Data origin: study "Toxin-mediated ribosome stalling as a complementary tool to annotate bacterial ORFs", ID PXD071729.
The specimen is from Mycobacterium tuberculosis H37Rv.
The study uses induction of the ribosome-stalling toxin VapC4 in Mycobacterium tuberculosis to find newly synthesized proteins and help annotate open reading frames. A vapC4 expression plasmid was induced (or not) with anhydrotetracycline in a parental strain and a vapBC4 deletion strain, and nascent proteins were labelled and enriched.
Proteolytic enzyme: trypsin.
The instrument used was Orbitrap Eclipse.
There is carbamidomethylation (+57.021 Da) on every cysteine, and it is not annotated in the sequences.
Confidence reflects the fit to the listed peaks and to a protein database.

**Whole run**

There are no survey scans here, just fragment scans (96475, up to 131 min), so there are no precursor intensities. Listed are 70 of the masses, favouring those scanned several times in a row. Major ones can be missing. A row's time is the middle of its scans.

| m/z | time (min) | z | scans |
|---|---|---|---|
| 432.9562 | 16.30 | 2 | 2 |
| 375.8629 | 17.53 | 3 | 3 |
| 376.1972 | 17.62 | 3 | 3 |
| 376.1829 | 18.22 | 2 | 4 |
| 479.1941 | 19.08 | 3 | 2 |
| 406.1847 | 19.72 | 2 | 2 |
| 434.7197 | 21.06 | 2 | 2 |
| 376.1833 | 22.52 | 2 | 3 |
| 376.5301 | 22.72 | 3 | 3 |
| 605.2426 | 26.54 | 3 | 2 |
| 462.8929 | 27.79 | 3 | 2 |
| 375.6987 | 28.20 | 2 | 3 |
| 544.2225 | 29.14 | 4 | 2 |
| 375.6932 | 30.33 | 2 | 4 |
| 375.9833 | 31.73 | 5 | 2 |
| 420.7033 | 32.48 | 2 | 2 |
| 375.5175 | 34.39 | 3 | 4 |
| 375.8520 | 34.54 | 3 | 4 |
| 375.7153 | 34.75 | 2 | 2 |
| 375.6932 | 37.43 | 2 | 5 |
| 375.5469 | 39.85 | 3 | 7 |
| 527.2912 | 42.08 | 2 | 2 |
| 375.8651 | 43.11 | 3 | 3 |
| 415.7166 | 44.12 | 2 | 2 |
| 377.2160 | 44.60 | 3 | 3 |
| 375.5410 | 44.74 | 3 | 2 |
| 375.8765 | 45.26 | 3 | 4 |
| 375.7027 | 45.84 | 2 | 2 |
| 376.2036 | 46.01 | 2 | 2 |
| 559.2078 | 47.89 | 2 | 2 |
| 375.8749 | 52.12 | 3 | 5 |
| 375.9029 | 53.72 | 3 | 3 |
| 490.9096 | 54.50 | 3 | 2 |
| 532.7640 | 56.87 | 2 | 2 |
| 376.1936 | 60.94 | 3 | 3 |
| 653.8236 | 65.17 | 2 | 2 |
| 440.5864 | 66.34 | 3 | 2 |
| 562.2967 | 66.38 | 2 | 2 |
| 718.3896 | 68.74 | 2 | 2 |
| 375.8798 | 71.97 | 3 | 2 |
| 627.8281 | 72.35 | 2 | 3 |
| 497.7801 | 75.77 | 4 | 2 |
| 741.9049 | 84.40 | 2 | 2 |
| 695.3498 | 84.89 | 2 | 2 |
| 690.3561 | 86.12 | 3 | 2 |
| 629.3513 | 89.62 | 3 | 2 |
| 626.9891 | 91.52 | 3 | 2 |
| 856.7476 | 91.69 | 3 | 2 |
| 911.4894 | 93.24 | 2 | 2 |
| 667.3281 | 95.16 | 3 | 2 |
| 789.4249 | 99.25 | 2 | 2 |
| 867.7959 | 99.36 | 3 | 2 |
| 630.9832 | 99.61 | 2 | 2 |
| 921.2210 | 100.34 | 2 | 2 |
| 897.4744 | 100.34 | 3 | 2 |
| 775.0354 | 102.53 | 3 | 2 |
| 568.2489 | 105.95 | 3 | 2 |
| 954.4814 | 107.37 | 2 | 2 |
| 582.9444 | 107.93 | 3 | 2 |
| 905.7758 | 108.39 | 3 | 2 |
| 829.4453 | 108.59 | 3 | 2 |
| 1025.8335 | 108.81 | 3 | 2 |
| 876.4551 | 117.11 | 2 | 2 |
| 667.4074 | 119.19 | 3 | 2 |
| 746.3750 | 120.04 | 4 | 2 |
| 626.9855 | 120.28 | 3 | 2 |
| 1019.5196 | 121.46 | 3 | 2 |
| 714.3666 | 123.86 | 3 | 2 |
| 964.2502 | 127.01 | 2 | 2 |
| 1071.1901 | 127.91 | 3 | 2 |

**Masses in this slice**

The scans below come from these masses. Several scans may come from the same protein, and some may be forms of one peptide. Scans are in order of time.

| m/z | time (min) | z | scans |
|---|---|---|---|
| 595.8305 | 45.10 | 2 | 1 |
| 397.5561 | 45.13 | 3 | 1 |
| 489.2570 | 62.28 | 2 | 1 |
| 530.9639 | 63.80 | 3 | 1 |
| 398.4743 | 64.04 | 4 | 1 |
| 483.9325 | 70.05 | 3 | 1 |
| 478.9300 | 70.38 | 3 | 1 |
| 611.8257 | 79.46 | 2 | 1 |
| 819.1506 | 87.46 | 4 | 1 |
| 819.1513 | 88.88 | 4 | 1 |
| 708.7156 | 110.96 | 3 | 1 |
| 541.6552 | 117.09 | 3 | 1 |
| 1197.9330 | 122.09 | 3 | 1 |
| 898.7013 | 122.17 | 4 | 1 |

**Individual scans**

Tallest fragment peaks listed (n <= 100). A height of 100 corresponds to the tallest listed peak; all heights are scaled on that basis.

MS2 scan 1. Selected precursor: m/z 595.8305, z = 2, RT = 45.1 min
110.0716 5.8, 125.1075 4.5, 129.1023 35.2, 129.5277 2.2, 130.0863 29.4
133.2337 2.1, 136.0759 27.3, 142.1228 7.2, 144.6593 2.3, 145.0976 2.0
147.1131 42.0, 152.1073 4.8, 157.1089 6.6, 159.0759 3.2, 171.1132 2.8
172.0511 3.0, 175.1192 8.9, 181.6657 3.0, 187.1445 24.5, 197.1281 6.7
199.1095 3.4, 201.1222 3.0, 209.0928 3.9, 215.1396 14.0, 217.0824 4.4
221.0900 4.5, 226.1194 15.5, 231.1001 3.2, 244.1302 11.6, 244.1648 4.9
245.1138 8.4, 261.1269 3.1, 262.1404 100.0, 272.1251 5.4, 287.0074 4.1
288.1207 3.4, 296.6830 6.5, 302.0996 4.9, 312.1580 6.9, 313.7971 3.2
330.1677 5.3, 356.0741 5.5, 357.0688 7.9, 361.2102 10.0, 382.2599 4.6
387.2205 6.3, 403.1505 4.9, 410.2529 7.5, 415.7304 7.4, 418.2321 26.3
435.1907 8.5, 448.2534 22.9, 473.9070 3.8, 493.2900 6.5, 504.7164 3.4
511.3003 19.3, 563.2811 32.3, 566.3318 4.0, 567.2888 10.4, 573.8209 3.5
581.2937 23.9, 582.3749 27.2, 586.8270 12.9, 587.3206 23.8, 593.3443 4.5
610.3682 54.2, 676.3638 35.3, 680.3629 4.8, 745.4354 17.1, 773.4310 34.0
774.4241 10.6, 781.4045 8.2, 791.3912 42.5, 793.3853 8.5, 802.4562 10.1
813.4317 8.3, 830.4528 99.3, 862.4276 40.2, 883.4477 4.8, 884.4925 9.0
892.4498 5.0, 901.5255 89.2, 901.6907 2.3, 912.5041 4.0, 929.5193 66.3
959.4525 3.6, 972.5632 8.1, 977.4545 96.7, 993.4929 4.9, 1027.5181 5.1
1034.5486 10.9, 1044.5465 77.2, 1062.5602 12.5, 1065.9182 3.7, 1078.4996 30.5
Assigned peaks: 129.1023 y1-H2O, 130.0863 y1-NH3, 136.0759 imm. Y, 147.1131 y1, 197.1281 internal PV, 201.1222 internal VT, 244.1302 y2-H2O, 245.1138 y2-NH3, 262.1404 y2, 272.1251 internal GVD, 296.6830 b6-H2O 2+, 361.2102 y3, 382.2599 a4, 387.2205 b7 2+, 410.2529 b4, 415.7304 b8 2+, 418.2321 y4, 435.1907 internal YGVD, 493.2900 b5-H2O, 511.3003 b5, 563.2811 y5-H2O, 581.2937 y5, 582.3749 a6, 586.8270 precursor-H2O 2+, 587.3206 precursor-NH3 2+, 593.3443 b6-NH3, 610.3682 b6, 680.3629 y6, 745.4354 a7, 773.4310 b7, 781.4045 y7, 802.4562 a8, 813.4317 b8-NH3, 830.4528 b8, 901.5255 a9, 912.5041 b9-NH3, 929.5193 b9, 1027.5181 b10-NH3, 1034.5486 y10, 1044.5465 b10
Call: RGPVTVYGVDK
Probability: 99%
From: 2,3,4,5-tetrahydropyridine-2,6-dicarboxylate N-succinyltransferase (dapD, P9WP21)
Probably co-isolated: LTDADIDATTR/2 at m/z 596.30, with 175.1192 y1, 215.1396 b2, 330.1677 b3, 448.2534 y4, 676.3638 y6, 791.3912 y7, 862.4276 y8, 977.4545 y9, 1078.4996 y10

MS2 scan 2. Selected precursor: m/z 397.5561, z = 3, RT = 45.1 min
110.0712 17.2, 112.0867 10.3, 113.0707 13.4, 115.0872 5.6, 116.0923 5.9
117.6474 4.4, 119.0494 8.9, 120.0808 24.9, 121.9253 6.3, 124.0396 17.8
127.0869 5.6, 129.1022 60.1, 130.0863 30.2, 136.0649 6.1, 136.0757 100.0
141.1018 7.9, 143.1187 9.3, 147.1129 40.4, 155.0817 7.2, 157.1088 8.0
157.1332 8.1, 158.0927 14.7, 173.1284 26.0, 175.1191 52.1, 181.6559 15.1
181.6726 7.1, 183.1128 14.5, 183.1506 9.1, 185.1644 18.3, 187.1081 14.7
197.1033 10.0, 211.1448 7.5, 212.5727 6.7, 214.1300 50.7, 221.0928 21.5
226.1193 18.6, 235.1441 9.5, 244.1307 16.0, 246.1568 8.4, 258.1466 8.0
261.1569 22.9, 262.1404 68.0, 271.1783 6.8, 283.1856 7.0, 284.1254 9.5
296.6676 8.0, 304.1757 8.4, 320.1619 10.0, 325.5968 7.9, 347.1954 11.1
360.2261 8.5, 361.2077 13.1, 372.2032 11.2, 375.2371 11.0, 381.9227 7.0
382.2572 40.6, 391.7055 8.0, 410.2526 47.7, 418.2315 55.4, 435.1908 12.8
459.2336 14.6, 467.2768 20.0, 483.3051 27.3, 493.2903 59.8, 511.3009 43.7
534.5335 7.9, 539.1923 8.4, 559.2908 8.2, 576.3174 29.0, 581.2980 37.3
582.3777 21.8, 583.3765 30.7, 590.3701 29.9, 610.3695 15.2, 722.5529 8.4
Same neutral mass as scan 1, in a different charge state and at about the same time. Shared peaks include scan 1's b4, b5, b6, y1, y2, y3, y4 and y5.
Assigned peaks: 112.0867 imm. R-NH3, 127.0869 internal GP-CO, 129.1022 y1-H2O, 130.0863 y1-NH3, 136.0757 imm. Y, 147.1129 y1, 155.0817 internal GP, 197.1033 b2-NH3, 214.1300 b2, 221.0928 internal YG, 244.1307 y2-H2O, 262.1404 y2, 283.1856 a3, 320.1619 internal VYG, 361.2077 y3, 382.2572 a4, 410.2526 b4, 418.2315 y4, 435.1908 internal YGVD, 483.3051 a5, 493.2903 b5-H2O, 511.3009 b5, 581.2980 y5, 582.3777 a6, 610.3695 b6
Call: RGPVTVYGVDK
Probability: 99%
From: 2,3,4,5-tetrahydropyridine-2,6-dicarboxylate N-succinyltransferase (dapD, P9WP21)

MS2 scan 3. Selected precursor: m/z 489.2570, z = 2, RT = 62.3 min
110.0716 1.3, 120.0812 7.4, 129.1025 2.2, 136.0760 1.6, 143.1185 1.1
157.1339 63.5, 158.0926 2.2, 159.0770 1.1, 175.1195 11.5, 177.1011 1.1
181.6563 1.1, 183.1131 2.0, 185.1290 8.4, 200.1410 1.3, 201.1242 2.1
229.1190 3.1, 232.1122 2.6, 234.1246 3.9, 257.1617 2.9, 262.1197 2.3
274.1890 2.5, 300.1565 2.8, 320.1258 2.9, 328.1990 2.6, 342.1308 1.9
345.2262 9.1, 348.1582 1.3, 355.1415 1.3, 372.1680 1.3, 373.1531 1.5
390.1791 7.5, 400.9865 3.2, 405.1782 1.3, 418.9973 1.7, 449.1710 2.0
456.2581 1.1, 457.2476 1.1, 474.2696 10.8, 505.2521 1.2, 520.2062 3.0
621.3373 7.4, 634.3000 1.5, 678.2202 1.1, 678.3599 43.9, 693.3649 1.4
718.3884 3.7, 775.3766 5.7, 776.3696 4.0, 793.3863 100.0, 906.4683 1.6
Assigned peaks: 120.0812 imm. F, 157.1339 a2, 158.0926 y1-NH3, 175.1195 y1, 185.1290 b2, 201.1242 internal ID-CO, 229.1190 internal ID, 257.1617 y2-NH3, 274.1890 y2, 300.1565 b3, 320.1258 internal DGF, 328.1990 y3-NH3, 345.2262 y3, 348.1582 internal FEA, 405.1782 internal GFEA, 449.1710 internal DGFE, 456.2581 y4-H2O, 474.2696 y4, 621.3373 y5, 678.3599 y6, 775.3766 y7-H2O, 793.3863 y7, 906.4683 y8
Call: AIDGFEAVR
Probability: 99%
From: 2,3,4,5-tetrahydropyridine-2,6-dicarboxylate N-succinyltransferase (dapD, P9WP21)

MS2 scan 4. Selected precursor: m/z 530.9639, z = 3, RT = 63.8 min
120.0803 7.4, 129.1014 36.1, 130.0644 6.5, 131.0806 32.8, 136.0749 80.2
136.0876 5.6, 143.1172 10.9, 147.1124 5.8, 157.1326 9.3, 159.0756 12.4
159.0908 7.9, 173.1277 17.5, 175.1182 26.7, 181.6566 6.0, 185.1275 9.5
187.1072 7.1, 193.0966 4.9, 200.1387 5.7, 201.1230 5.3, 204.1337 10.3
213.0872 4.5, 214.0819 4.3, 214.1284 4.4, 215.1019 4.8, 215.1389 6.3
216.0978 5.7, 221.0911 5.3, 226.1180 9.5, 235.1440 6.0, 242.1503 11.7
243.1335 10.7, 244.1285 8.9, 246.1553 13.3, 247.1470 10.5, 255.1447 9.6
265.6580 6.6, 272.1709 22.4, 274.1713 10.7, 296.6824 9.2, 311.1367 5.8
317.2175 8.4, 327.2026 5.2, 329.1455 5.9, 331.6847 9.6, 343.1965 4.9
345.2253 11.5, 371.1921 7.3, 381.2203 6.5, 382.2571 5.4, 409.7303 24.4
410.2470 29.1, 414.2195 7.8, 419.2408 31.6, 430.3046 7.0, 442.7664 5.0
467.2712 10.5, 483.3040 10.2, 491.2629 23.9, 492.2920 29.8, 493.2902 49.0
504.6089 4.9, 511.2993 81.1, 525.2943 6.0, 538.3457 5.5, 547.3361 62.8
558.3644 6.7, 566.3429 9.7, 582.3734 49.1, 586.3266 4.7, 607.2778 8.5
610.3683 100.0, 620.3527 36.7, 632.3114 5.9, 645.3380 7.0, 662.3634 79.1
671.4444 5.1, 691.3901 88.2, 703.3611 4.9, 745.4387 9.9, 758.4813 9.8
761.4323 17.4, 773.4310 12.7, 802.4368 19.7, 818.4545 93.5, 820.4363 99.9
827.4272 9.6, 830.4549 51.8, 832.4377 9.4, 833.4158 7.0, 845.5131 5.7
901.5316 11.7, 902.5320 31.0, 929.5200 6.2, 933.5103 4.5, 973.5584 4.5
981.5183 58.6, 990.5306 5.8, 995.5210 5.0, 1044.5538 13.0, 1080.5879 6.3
Against scan 2, this peptide measures about 400.22 Da heavier. The peaks in common include scan 2's b2, b4, b5 and b6. Moved by the same mass: that scan's y1 to 547.3361 (y4 here), y2 to 662.3634 (y5 here), y3 to 761.4323 (y6 here), y4 to 818.4545 (y7 here), y5 to 981.5183 (y8 here).
Assigned peaks: 120.0803 imm. F, 136.0749 imm. Y, 173.1277 internal VT-CO, 175.1182 y1, 187.1072 internal VD-CO, 193.0966 internal YG-CO, 201.1230 internal VT, 214.1284 b2, 215.1019 internal VD, 221.0911 internal YG, 244.1285 internal DK, 247.1470 b5-H2O 2+, 255.1447 y2-NH3, 265.6580 y4-NH3 2+, 272.1709 y2, 274.1713 y4 2+, 296.6824 b6-H2O 2+, 331.6847 y5 2+, 343.1965 internal VDK, 381.2203 y6 2+, 382.2571 a4, 409.7303 y7 2+, 410.2470 b4, 419.2408 y3, 483.3040 a5, 491.2629 y8 2+, 493.2902 b5-H2O, 511.2993 b5, 525.2943 precursor-NH3 3+, 547.3361 y4, 582.3734 a6, 610.3683 b6, 645.3380 y5-NH3, 662.3634 y5, 745.4387 a7, 761.4323 y6, 773.4310 b7, 818.4545 y7, 830.4549 b8, 901.5316 a9, 929.5200 b9, 981.5183 y8, 1044.5538 b10, 1080.5879 y9
Call: RGPVTVYGVDKFPR
Probability: 99%
From: 2,3,4,5-tetrahydropyridine-2,6-dicarboxylate N-succinyltransferase (dapD, P9WP21)
Probably co-isolated: SAGSSIQLLGK/2 at m/z 530.80, with 147.1124 y1, 159.0756 b2, 204.1337 y2, 216.0978 b3, 317.2175 y3, 430.3046 y4, 558.3644 y5, 671.4444 y6, 758.4813 y7, 845.5131 y8, 902.5320 y9

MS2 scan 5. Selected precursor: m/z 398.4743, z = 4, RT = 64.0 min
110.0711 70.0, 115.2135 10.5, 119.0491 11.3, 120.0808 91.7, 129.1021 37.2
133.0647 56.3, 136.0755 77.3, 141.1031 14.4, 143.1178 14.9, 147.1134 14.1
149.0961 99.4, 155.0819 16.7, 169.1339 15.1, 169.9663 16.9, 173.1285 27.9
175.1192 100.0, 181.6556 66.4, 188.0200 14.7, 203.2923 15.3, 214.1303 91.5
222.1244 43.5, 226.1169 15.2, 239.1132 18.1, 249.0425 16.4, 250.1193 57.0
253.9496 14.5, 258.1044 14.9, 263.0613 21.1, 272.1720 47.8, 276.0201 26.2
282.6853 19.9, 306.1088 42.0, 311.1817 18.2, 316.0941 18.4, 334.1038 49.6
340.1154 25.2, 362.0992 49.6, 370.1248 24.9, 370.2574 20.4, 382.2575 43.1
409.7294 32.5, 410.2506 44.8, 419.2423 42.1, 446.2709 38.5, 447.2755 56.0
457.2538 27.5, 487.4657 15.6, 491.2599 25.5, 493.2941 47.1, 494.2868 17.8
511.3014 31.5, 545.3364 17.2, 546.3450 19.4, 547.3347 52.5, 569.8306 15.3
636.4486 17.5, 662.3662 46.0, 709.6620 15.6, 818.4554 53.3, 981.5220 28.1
Same neutral mass as scan 4, at another charge and at about the same time. The peaks in common include scan 4's y2, y3, y4, y5, y7, y7 2+, y8 and y8 2+.
Assigned peaks: 120.0808 imm. F, 136.0755 imm. Y, 175.1192 y1, 214.1303 b2, 272.1720 y2, 311.1817 b3, 382.2575 a4, 409.7294 y7 2+, 410.2506 b4, 419.2423 y3, 491.2599 y8 2+, 493.2941 b5-H2O, 511.3014 b5, 547.3347 y4, 662.3662 y5, 818.4554 y7, 981.5220 y8
Call: RGPVTVYGVDKFPR
Probability: 99%
From: 2,3,4,5-tetrahydropyridine-2,6-dicarboxylate N-succinyltransferase (dapD, P9WP21)

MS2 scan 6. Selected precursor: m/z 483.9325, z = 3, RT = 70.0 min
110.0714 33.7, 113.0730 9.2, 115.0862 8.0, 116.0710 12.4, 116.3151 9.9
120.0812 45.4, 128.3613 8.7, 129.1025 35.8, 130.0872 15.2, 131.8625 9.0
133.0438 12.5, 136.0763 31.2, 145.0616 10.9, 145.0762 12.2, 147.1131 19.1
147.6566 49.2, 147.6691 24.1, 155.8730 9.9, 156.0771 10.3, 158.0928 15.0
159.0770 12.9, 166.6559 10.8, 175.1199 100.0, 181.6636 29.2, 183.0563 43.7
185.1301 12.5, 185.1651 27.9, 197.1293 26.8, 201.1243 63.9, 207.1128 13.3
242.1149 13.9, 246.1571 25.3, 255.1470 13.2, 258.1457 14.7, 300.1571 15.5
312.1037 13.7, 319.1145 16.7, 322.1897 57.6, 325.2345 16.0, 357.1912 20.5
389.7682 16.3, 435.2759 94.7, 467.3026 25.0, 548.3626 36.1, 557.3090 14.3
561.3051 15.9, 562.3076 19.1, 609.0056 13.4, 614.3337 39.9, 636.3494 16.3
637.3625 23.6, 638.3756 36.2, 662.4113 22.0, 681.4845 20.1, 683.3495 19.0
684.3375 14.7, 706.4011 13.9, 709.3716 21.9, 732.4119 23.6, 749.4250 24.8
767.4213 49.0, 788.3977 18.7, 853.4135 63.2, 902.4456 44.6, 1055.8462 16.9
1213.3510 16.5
Assigned peaks: 120.0812 imm. F, 158.0928 y1-NH3, 175.1199 y1, 258.1457 internal LSG, 322.1897 y2, 357.1912 b3, 435.2759 y3, 548.3626 y4, 557.3090 b5, 614.3337 b6, 662.4113 y5, 683.3495 b7-H2O, 684.3375 b7-NH3, 732.4119 y6-NH3, 749.4250 y6, 788.3977 b8, 902.4456 b9
Call: ARELSGSSNLLFR
Probability: 99%
From: 2,3,4,5-tetrahydropyridine-2,6-dicarboxylate N-succinyltransferase (dapD, P9WP21)

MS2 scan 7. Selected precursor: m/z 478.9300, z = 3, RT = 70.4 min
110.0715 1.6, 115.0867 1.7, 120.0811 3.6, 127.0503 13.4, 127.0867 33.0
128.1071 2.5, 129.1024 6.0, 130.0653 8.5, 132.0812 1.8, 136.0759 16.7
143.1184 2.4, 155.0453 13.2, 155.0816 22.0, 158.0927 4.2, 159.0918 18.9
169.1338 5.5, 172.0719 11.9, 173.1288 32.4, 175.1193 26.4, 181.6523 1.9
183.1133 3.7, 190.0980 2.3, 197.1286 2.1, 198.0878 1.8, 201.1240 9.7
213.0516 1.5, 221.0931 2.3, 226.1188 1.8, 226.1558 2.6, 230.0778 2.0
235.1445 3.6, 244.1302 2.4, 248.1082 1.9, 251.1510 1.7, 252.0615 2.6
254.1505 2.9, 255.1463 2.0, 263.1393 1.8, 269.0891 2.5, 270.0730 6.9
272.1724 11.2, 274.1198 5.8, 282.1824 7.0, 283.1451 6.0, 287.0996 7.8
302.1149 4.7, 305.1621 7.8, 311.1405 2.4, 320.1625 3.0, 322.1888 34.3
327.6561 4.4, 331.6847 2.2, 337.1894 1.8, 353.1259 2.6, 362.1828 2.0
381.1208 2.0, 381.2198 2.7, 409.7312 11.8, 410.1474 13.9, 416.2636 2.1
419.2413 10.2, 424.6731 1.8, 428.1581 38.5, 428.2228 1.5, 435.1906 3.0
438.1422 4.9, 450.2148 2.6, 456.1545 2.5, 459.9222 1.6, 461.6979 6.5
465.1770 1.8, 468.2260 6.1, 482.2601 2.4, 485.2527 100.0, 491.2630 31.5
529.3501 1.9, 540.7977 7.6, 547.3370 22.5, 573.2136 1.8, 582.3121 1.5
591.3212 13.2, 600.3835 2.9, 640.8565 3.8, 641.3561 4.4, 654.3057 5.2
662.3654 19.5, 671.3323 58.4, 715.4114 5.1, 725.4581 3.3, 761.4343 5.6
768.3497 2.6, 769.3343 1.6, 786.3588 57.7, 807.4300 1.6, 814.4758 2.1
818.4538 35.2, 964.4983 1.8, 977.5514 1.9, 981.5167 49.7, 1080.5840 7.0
Compared with scan 5, the neutral mass is about 156.10 Da lighter. Recurring here: that scan's y2, y3, y4, y5, y7, y7 2+, y8 and y8 2+. Shifted by that mass: that scan's b3 to 155.0816 (b2 here), b4 to 254.1505 (b3 here).
Assigned peaks: 120.0811 imm. F, 127.0867 a2, 136.0759 imm. Y, 155.0816 b2, 158.0927 y1-NH3, 175.1193 y1, 226.1558 a3, 254.1505 b3, 255.1463 y2-NH3, 272.1724 y2, 320.1625 internal VYG, 331.6847 y5 2+, 337.1894 b4-H2O, 381.2198 y6 2+, 409.7312 y7 2+, 419.2413 y3, 435.1906 internal YGVD, 459.9222 y12 3+, 482.2601 y8-H2O 2+, 491.2630 y8 2+, 540.7977 y9 2+, 547.3370 y4, 582.3121 b11 2+, 591.3212 y10 2+, 640.8565 y11 2+, 641.3561 y11 2+ isotope, 662.3654 y5, 761.4343 y6, 818.4538 y7, 964.4983 y8-NH3, 981.5167 y8, 1080.5840 y9
Call: GPVTVYGVDKFPR
Probability: 99%
From: 2,3,4,5-tetrahydropyridine-2,6-dicarboxylate N-succinyltransferase (dapD, P9WP21)
Probably co-isolated: GNDWYFR/2 at m/z 479.22, with 172.0719 b2, 287.0996 b3, 322.1888 y2, 485.2527 y3, 671.3323 y4, 786.3588 y5

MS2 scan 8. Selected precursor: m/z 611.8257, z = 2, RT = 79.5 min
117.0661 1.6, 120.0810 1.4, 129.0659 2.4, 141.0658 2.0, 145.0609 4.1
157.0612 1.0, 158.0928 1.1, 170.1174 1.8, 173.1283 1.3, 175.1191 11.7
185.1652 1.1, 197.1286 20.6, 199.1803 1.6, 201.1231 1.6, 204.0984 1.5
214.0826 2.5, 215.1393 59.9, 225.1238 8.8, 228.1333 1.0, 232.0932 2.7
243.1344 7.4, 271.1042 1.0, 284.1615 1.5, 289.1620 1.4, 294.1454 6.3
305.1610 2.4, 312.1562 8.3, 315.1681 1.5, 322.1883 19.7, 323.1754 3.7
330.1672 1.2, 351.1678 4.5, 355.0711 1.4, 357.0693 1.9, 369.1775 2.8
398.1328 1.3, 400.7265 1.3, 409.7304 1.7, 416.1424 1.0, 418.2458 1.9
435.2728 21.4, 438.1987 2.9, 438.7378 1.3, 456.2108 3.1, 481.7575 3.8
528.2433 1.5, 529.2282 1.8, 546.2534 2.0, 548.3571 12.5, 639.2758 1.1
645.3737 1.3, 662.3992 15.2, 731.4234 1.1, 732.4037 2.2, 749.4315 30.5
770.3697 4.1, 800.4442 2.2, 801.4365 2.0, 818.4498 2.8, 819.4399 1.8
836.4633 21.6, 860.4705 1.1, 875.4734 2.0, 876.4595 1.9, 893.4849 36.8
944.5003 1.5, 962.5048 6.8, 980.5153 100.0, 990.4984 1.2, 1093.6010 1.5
Against scan 6, the neutral mass is about 227.14 Da lighter. Shared peaks include that scan's y1, y2, y3, y4, y5 and y6. Shifted by that mass: scan 6's b5 to 330.1672 (b3 here).
Assigned peaks: 117.0661 internal SG-CO, 120.0810 imm. F, 145.0609 internal SG, 158.0928 y1-NH3, 173.1283 internal LS-CO, 175.1191 y1, 201.1231 internal LS, 214.0826 internal SGS-H2O, 215.1393 a2, 225.1238 b2-H2O, 228.1333 internal NL, 232.0932 internal SGS, 243.1344 b2, 305.1610 y2-NH3, 312.1562 b3-H2O, 315.1681 internal SNL, 322.1883 y2, 330.1672 b3, 369.1775 b4-H2O, 409.7304 y7-H2O 2+, 418.2458 y3-NH3, 435.2728 y3, 438.7378 y8-NH3 2+, 456.2108 b5-H2O, 481.7575 y9-H2O 2+, 548.3571 y4, 645.3737 y5-NH3, 662.3992 y5, 731.4234 y6-H2O, 732.4037 y6-NH3, 749.4315 y6, 770.3697 b8-H2O, 818.4498 y7-H2O, 819.4399 y7-NH3, 836.4633 y7, 875.4734 y8-H2O, 876.4595 y8-NH3, 893.4849 y8, 962.5048 y9-H2O, 980.5153 y9, 1093.6010 y10
Call: ELSGSSNLLFR
Probability: 99%
From: 2,3,4,5-tetrahydropyridine-2,6-dicarboxylate N-succinyltransferase (dapD, P9WP21)

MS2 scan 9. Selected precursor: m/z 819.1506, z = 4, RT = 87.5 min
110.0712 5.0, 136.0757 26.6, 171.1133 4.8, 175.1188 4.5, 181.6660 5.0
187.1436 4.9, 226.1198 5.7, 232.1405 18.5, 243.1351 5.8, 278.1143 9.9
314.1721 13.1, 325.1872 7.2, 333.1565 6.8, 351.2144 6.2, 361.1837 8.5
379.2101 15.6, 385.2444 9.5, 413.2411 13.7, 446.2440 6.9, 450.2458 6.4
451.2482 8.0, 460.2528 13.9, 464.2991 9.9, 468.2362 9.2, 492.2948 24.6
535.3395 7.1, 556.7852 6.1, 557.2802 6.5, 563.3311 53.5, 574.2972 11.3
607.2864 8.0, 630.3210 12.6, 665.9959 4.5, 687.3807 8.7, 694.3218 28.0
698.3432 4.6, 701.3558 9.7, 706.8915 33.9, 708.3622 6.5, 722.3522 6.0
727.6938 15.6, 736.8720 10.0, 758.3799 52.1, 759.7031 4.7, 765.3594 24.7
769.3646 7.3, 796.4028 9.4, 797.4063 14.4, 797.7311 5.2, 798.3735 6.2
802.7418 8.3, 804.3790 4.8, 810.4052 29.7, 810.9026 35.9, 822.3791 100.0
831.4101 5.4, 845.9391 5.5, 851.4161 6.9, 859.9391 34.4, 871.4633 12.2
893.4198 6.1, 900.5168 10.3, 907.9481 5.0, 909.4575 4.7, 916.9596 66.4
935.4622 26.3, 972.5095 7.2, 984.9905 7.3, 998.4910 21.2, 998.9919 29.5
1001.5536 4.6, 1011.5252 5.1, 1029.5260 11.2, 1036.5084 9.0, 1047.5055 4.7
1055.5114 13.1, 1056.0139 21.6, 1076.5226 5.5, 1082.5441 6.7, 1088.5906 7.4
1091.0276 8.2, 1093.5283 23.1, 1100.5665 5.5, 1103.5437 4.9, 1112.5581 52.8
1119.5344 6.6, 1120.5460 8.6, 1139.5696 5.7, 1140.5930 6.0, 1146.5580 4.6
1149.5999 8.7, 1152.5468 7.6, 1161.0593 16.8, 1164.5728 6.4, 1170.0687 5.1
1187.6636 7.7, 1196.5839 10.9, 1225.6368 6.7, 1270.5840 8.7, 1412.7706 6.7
Assigned peaks: 110.0712 imm. H, 136.0757 imm. Y, 171.1133 b2, 175.1188 y1, 226.1198 internal APG, 232.1405 y2, 278.1143 internal NY, 351.2144 a4, 361.1837 y3, 379.2101 b4, 451.2482 b10-H2O 2+, 460.2528 y4, 464.2991 a5, 468.2362 y9 2+, 492.2948 b5, 535.3395 a6, 563.3311 b6, 607.2864 y5, 630.3210 y6-CH4SO, 665.9959 b19 3+, 694.3218 y6, 701.3558 y7-CH4SO, 708.3622 b14 2+, 727.6938 b21 3+, 736.8720 b15 2+, 758.3799 y8-CH4SO, 765.3594 y7, 769.3646 y15-H2O 2+, 804.3790 y8-H2O, 810.4052 b16 2+, 810.9026 b16 2+ isotope, 822.3791 y8, 859.9391 b17 2+, 871.4633 y9-CH4SO, 907.9481 b18-H2O 2+, 916.9596 b18 2+, 935.4622 y9, 972.5095 y10-CH4SO, 998.4910 b19 2+, 998.9919 b19 2+ isotope, 1036.5084 y10, 1055.5114 b20 2+, 1056.0139 b20 2+ isotope, 1091.0276 b21 2+, 1093.5283 y11, 1100.5665 y12-CH4SO, 1119.5344 b22 2+, 1146.5580 y12-H2O, 1149.5999 b12, 1161.0593 b23-H2O 2+, 1164.5728 y12, 1170.0687 b23 2+, 1270.5840 y24-NH3 2+
Call: LGAHLAPGTTVMHEGFVNYNAGTLGASM[+15.9949]VEGR
Probability: 99%
From: 2,3,4,5-tetrahydropyridine-2,6-dicarboxylate N-succinyltransferase (dapD, P9WP21)
Probably co-isolated: LEAVIPNCPVVMPAK/2 at m/z 819.44, with 243.1351 b2, 314.1721 b3, 413.2411 b4, 446.2440 y4, 1112.5581 y10

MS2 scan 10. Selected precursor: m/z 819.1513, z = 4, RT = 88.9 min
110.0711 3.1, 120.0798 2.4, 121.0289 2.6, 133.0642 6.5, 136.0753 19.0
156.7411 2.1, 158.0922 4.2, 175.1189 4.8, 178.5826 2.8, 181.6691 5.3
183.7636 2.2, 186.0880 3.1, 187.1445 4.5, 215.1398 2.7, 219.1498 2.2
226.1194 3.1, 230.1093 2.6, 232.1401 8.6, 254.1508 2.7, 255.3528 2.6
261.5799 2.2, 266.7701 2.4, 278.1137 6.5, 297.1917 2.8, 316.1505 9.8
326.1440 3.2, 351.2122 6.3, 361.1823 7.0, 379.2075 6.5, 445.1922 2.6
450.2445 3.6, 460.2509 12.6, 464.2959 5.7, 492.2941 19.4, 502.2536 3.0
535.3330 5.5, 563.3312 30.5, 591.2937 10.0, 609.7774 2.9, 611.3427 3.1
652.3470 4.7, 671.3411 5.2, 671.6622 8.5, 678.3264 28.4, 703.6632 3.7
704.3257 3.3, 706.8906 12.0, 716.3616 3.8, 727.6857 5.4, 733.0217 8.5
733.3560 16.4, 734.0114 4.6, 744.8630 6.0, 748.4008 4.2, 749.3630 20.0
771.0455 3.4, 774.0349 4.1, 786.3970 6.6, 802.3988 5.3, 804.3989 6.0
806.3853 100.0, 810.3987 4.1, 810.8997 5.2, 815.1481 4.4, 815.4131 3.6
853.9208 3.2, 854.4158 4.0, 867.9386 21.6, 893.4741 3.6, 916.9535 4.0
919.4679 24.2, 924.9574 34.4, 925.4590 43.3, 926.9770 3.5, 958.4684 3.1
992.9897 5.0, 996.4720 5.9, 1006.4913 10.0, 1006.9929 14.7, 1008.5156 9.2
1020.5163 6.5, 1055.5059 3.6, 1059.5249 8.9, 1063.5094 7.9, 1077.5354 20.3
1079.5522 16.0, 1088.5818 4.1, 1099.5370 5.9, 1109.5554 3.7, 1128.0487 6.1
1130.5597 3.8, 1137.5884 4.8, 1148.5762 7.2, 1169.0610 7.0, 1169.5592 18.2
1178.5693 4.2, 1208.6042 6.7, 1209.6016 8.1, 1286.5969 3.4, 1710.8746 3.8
The same precursor as scan 9. A modification may sit on another residue here, which would move the fragments between the two sites. Shared peaks include scan 9's b4, b5, b6, y1, y2, y3 and y4.
Assigned peaks: 110.0711 imm. H, 120.0798 imm. F, 136.0753 imm. Y, 158.0922 y1-NH3, 175.1189 y1, 186.0880 internal NA, 187.1445 internal TL-CO, 215.1398 internal TL, 226.1194 internal APG, 232.1401 y2, 278.1137 internal NY, 351.2122 a4, 361.1823 y3, 379.2075 b4, 460.2509 y4, 464.2959 a5, 492.2941 b5, 502.2536 y10-NH3 2+, 535.3330 a6, 563.3312 b6, 591.2937 y5, 678.3264 y6, 703.6632 y20 3+, 716.3616 b14 2+, 733.0217 b21 3+, 733.3560 b21 3+ isotope, 744.8630 b15 2+, 749.3630 y7, 806.3853 y8, 810.8997 y16-H2O 2+, 867.9386 b17 2+, 919.4679 y9, 924.9574 b18 2+, 925.4590 b18 2+ isotope, 1006.4913 b19 2+, 1006.9929 b19 2+ isotope, 1020.5163 y10, 1059.5249 y11-H2O, 1063.5094 b20 2+, 1077.5354 y11, 1130.5597 y12-H2O, 1148.5762 y12, 1169.0610 b23-H2O 2+, 1169.5592 b23-NH3 2+
Call: LGAHLAPGTTVM[+15.9949]HEGFVNYNAGTLGASMVEGR
Probability: 99%
From: 2,3,4,5-tetrahydropyridine-2,6-dicarboxylate N-succinyltransferase (dapD, P9WP21)

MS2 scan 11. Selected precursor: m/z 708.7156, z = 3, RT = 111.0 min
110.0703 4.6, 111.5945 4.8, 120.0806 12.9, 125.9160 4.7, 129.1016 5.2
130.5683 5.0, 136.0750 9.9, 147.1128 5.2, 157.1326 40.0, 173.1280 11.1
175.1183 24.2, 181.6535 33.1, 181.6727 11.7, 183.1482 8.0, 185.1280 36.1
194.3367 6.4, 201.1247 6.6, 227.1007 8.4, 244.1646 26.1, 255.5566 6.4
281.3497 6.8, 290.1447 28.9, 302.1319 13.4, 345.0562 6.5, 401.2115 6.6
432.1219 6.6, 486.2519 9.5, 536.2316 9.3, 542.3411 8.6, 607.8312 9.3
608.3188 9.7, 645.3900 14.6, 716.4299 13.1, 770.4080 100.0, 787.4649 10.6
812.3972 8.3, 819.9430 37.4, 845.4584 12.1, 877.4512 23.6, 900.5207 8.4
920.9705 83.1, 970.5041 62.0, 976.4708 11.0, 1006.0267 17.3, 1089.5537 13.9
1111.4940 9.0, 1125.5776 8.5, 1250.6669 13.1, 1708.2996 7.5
Assigned peaks: 157.1326 a2, 175.1183 y1, 185.1280 b2, 290.1447 y2, 302.1319 internal VSD, 486.2519 b5, 607.8312 y11 2+, 770.4080 y14 2+, 819.9430 y15 2+, 877.4512 y16 2+, 920.9705 y17 2+, 970.5041 y18 2+, 1006.0267 y19 2+
Call: LAVSDVPVELAALIGRDDDR
Probability: 90%
From: 2,3,4,5-tetrahydropyridine-2,6-dicarboxylate N-succinyltransferase (dapD, P9WP21)

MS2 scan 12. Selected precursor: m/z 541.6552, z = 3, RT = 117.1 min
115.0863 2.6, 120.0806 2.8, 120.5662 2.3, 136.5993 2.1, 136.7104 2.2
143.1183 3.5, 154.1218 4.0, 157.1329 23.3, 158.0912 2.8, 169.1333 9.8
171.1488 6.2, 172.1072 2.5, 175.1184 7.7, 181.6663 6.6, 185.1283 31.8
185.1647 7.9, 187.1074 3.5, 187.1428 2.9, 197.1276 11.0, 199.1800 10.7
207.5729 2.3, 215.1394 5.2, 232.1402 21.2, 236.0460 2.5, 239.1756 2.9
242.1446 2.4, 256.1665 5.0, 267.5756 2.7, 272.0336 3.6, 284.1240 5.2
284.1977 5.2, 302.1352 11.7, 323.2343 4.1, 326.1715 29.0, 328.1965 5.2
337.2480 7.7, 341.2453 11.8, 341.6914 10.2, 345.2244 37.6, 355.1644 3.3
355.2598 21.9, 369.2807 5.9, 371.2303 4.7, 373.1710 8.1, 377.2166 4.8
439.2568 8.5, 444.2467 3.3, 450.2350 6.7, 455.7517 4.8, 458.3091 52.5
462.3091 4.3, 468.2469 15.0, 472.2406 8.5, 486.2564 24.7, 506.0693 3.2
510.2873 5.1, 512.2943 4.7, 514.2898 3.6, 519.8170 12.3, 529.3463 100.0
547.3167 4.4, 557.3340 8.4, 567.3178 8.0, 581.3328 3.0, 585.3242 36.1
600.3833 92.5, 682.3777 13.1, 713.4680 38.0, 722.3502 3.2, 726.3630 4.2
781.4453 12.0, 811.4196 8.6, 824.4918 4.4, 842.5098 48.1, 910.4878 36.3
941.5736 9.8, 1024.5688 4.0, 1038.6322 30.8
Relative to scan 11, the neutral mass is about 501.18 Da lighter. The peaks in common include scan 11's b2, b5 and y1. Shifted by that mass, divided by the ion's charge: scan 11's y14 2+ to 519.8170 (y10 2+ here).
Assigned peaks: 157.1329 a2, 158.0912 y1-NH3, 169.1333 internal VP-CO, 175.1184 y1, 185.1283 b2, 187.1074 internal VS, 197.1276 internal VP, 232.1402 y2, 256.1665 internal LAA, 284.1240 internal VSD-H2O, 284.1977 b3, 302.1352 internal VSD, 326.1715 internal PVE, 328.1965 y3-NH3, 345.2244 y3, 371.2303 b4, 373.1710 internal AVSD, 439.2568 internal PVEL, 458.3091 y4, 468.2469 b5-H2O, 486.2564 b5, 519.8170 y10 2+, 529.3463 y5, 567.3178 b6-H2O, 581.3328 internal PVELAA, 585.3242 b6, 600.3833 y6, 682.3777 b7, 713.4680 y7, 781.4453 b8, 824.4918 y8-H2O, 842.5098 y8, 910.4878 b9, 941.5736 y9, 1038.6322 y10
Call: LAVSDVPVELAALIGR
Probability: 99%
From: 2,3,4,5-tetrahydropyridine-2,6-dicarboxylate N-succinyltransferase (dapD, P9WP21)

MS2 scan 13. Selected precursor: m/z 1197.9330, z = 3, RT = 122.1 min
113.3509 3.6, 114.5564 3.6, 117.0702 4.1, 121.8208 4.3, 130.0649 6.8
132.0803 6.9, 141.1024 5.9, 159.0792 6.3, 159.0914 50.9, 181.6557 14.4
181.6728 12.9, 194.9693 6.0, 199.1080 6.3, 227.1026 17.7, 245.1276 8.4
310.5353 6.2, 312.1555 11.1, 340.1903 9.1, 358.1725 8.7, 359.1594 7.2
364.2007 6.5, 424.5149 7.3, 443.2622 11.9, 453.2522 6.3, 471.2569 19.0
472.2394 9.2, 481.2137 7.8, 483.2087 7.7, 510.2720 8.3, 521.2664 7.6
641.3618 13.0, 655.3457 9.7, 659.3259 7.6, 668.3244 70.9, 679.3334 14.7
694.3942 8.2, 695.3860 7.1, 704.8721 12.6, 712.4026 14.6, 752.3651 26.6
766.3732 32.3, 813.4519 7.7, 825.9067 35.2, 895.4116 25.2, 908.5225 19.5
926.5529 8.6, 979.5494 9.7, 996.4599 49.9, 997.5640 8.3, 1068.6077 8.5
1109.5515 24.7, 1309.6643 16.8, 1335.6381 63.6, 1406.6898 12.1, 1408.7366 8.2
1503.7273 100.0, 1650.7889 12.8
Assigned peaks: 159.0792 b2, 159.0914 imm. W, 199.1080 internal PE-CO, 227.1026 internal PE, 245.1276 y2-NH3, 358.1725 b5, 359.1594 internal DGSV, 443.2622 a6, 453.2522 b6-H2O, 471.2569 b6, 510.2720 b7-H2O, 521.2664 y5, 641.3618 b8, 659.3259 y13-H2O 2+, 668.3244 y13 2+, 679.3334 y7, 694.3942 b9-H2O, 712.4026 b9, 752.3651 y15 2+, 766.3732 y8, 813.4519 b10, 825.9067 y16 2+, 895.4116 y9, 908.5225 b11-H2O, 979.5494 b12-H2O, 996.4599 y10, 997.5640 b12, 1068.6077 b13, 1109.5515 y11, 1309.6643 b16-H2O, 1335.6381 y13, 1406.6898 y14, 1408.7366 b17-H2O, 1503.7273 y15, 1650.7889 y16
Call: TGAAGIGLATLAADGSVLDTWFPAPELTESGTSATSR
Probability: 99%
From: 2,3,4,5-tetrahydropyridine-2,6-dicarboxylate N-succinyltransferase (dapD, P9WP21)

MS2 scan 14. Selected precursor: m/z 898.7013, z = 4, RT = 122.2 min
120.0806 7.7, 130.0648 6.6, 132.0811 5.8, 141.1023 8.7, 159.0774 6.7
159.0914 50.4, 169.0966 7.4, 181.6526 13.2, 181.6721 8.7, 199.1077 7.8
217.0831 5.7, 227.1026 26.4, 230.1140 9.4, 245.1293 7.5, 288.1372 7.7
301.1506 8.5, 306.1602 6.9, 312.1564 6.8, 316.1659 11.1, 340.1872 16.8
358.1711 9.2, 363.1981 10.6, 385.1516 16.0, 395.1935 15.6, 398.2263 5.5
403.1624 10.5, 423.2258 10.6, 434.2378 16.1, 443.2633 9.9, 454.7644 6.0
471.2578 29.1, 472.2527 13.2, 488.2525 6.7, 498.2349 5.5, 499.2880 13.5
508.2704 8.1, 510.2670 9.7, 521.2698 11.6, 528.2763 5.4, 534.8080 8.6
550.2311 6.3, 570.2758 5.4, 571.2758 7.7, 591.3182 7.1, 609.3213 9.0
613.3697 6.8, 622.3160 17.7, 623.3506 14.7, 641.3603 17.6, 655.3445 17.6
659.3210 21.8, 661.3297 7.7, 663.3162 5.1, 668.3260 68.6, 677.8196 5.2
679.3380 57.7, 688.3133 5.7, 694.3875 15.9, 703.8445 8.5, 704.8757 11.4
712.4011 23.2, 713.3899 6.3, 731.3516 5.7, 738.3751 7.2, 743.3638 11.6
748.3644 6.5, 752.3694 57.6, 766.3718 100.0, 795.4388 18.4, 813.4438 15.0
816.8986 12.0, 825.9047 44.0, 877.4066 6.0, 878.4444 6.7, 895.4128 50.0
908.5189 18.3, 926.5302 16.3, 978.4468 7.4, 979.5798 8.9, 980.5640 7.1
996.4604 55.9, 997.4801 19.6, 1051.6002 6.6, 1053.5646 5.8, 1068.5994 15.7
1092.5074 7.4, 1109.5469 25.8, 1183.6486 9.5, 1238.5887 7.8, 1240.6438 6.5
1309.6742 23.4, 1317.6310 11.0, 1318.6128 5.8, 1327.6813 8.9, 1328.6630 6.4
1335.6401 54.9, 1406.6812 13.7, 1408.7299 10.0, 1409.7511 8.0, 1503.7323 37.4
The same neutral mass as scan 13, at another charge and at about the same time. The peaks in common include scan 13's y10, y11, y13, y13 2+, y14, y15, y15 2+ and y16 2+.
Assigned peaks: 120.0806 imm. F, 141.1023 internal PA-CO, 159.0774 b2, 159.0914 imm. W, 169.0966 internal PA, 199.1077 internal PE-CO, 217.0831 internal DT, 227.1026 internal PE, 230.1140 b3, 245.1293 internal FP, 288.1372 internal TW, 301.1506 b4, 316.1659 internal FPA, 340.1872 internal PEL, 358.1711 b5, 363.1981 y3, 385.1516 internal DTW-H2O, 395.1935 internal PAPE, 403.1624 internal DTW, 434.2378 y4, 443.2633 a6, 471.2578 b6, 510.2670 b7-H2O, 521.2698 y5, 528.2763 b7, 550.2311 internal DTWF, 570.2758 internal PELTE, 609.3213 internal PAPELT, 613.3697 a8, 622.3160 y6, 623.3506 b8-H2O, 641.3603 b8, 659.3210 y13-H2O 2+, 661.3297 y7-H2O, 668.3260 y13 2+, 679.3380 y7, 694.3875 b9-H2O, 703.8445 y14 2+, 712.4011 b9, 743.3638 y15-H2O 2+, 748.3644 y8-H2O, 752.3694 y15 2+, 766.3718 y8, 795.4388 b10-H2O, 813.4438 b10, 816.8986 y16-H2O 2+, 825.9047 y16 2+, 877.4066 y9-H2O, 895.4128 y9, 908.5189 b11-H2O, 926.5302 b11, 978.4468 y10-H2O, 996.4604 y10, 1068.5994 b13, 1092.5074 y11-NH3, 1109.5469 y11, 1183.6486 b14, 1238.5887 y12, 1240.6438 b15, 1309.6742 b16-H2O, 1317.6310 y13-H2O, 1318.6128 y13-NH3, 1327.6813 b16, 1335.6401 y13, 1406.6812 y14, 1408.7299 b17-H2O, 1503.7323 y15
Call: TGAAGIGLATLAADGSVLDTWFPAPELTESGTSATSR
Probability: 99%
From: 2,3,4,5-tetrahydropyridine-2,6-dicarboxylate N-succinyltransferase (dapD, P9WP21)

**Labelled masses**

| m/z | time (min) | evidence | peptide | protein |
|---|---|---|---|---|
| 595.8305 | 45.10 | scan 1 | RGPVTVYGVDK | dapD |
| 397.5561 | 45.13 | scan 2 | RGPVTVYGVDK | dapD |
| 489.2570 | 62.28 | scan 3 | AIDGFEAVR | dapD |
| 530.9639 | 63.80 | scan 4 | RGPVTVYGVDKFPR | dapD |
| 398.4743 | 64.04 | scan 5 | RGPVTVYGVDKFPR | dapD |
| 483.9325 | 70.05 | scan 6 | ARELSGSSNLLFR | dapD |
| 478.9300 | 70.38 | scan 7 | GPVTVYGVDKFPR | dapD |
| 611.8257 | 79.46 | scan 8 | ELSGSSNLLFR | dapD |
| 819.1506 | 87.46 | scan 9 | LGAHLAPGTTVMHEGFVNYNAGTLGASM[+15.9949]VEGR | dapD |
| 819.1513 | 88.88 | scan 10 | LGAHLAPGTTVM[+15.9949]HEGFVNYNAGTLGASMVEGR | dapD |
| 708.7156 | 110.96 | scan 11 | LAVSDVPVELAALIGRDDDR | dapD |
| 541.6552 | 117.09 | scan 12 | LAVSDVPVELAALIGR | dapD |
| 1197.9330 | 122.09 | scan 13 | TGAAGIGLATLAADGSVLDTWFPAPELTESGTSATSR | dapD |
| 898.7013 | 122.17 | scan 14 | TGAAGIGLATLAADGSVLDTWFPAPELTESGTSATSR | dapD |

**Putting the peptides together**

- Scans 1, 2, 3, 4, 5, 6, 7, 8, 9, 10, 11, 12, 13 and 14: 10 peptides of 2,3,4,5-tetrahydropyridine-2,6-dicarboxylate N-succinyltransferase (dapD, P9WP21). These scans cover residues 5-61, 123-131, 137-150, 170-201 and 278-290 of its 317 residues.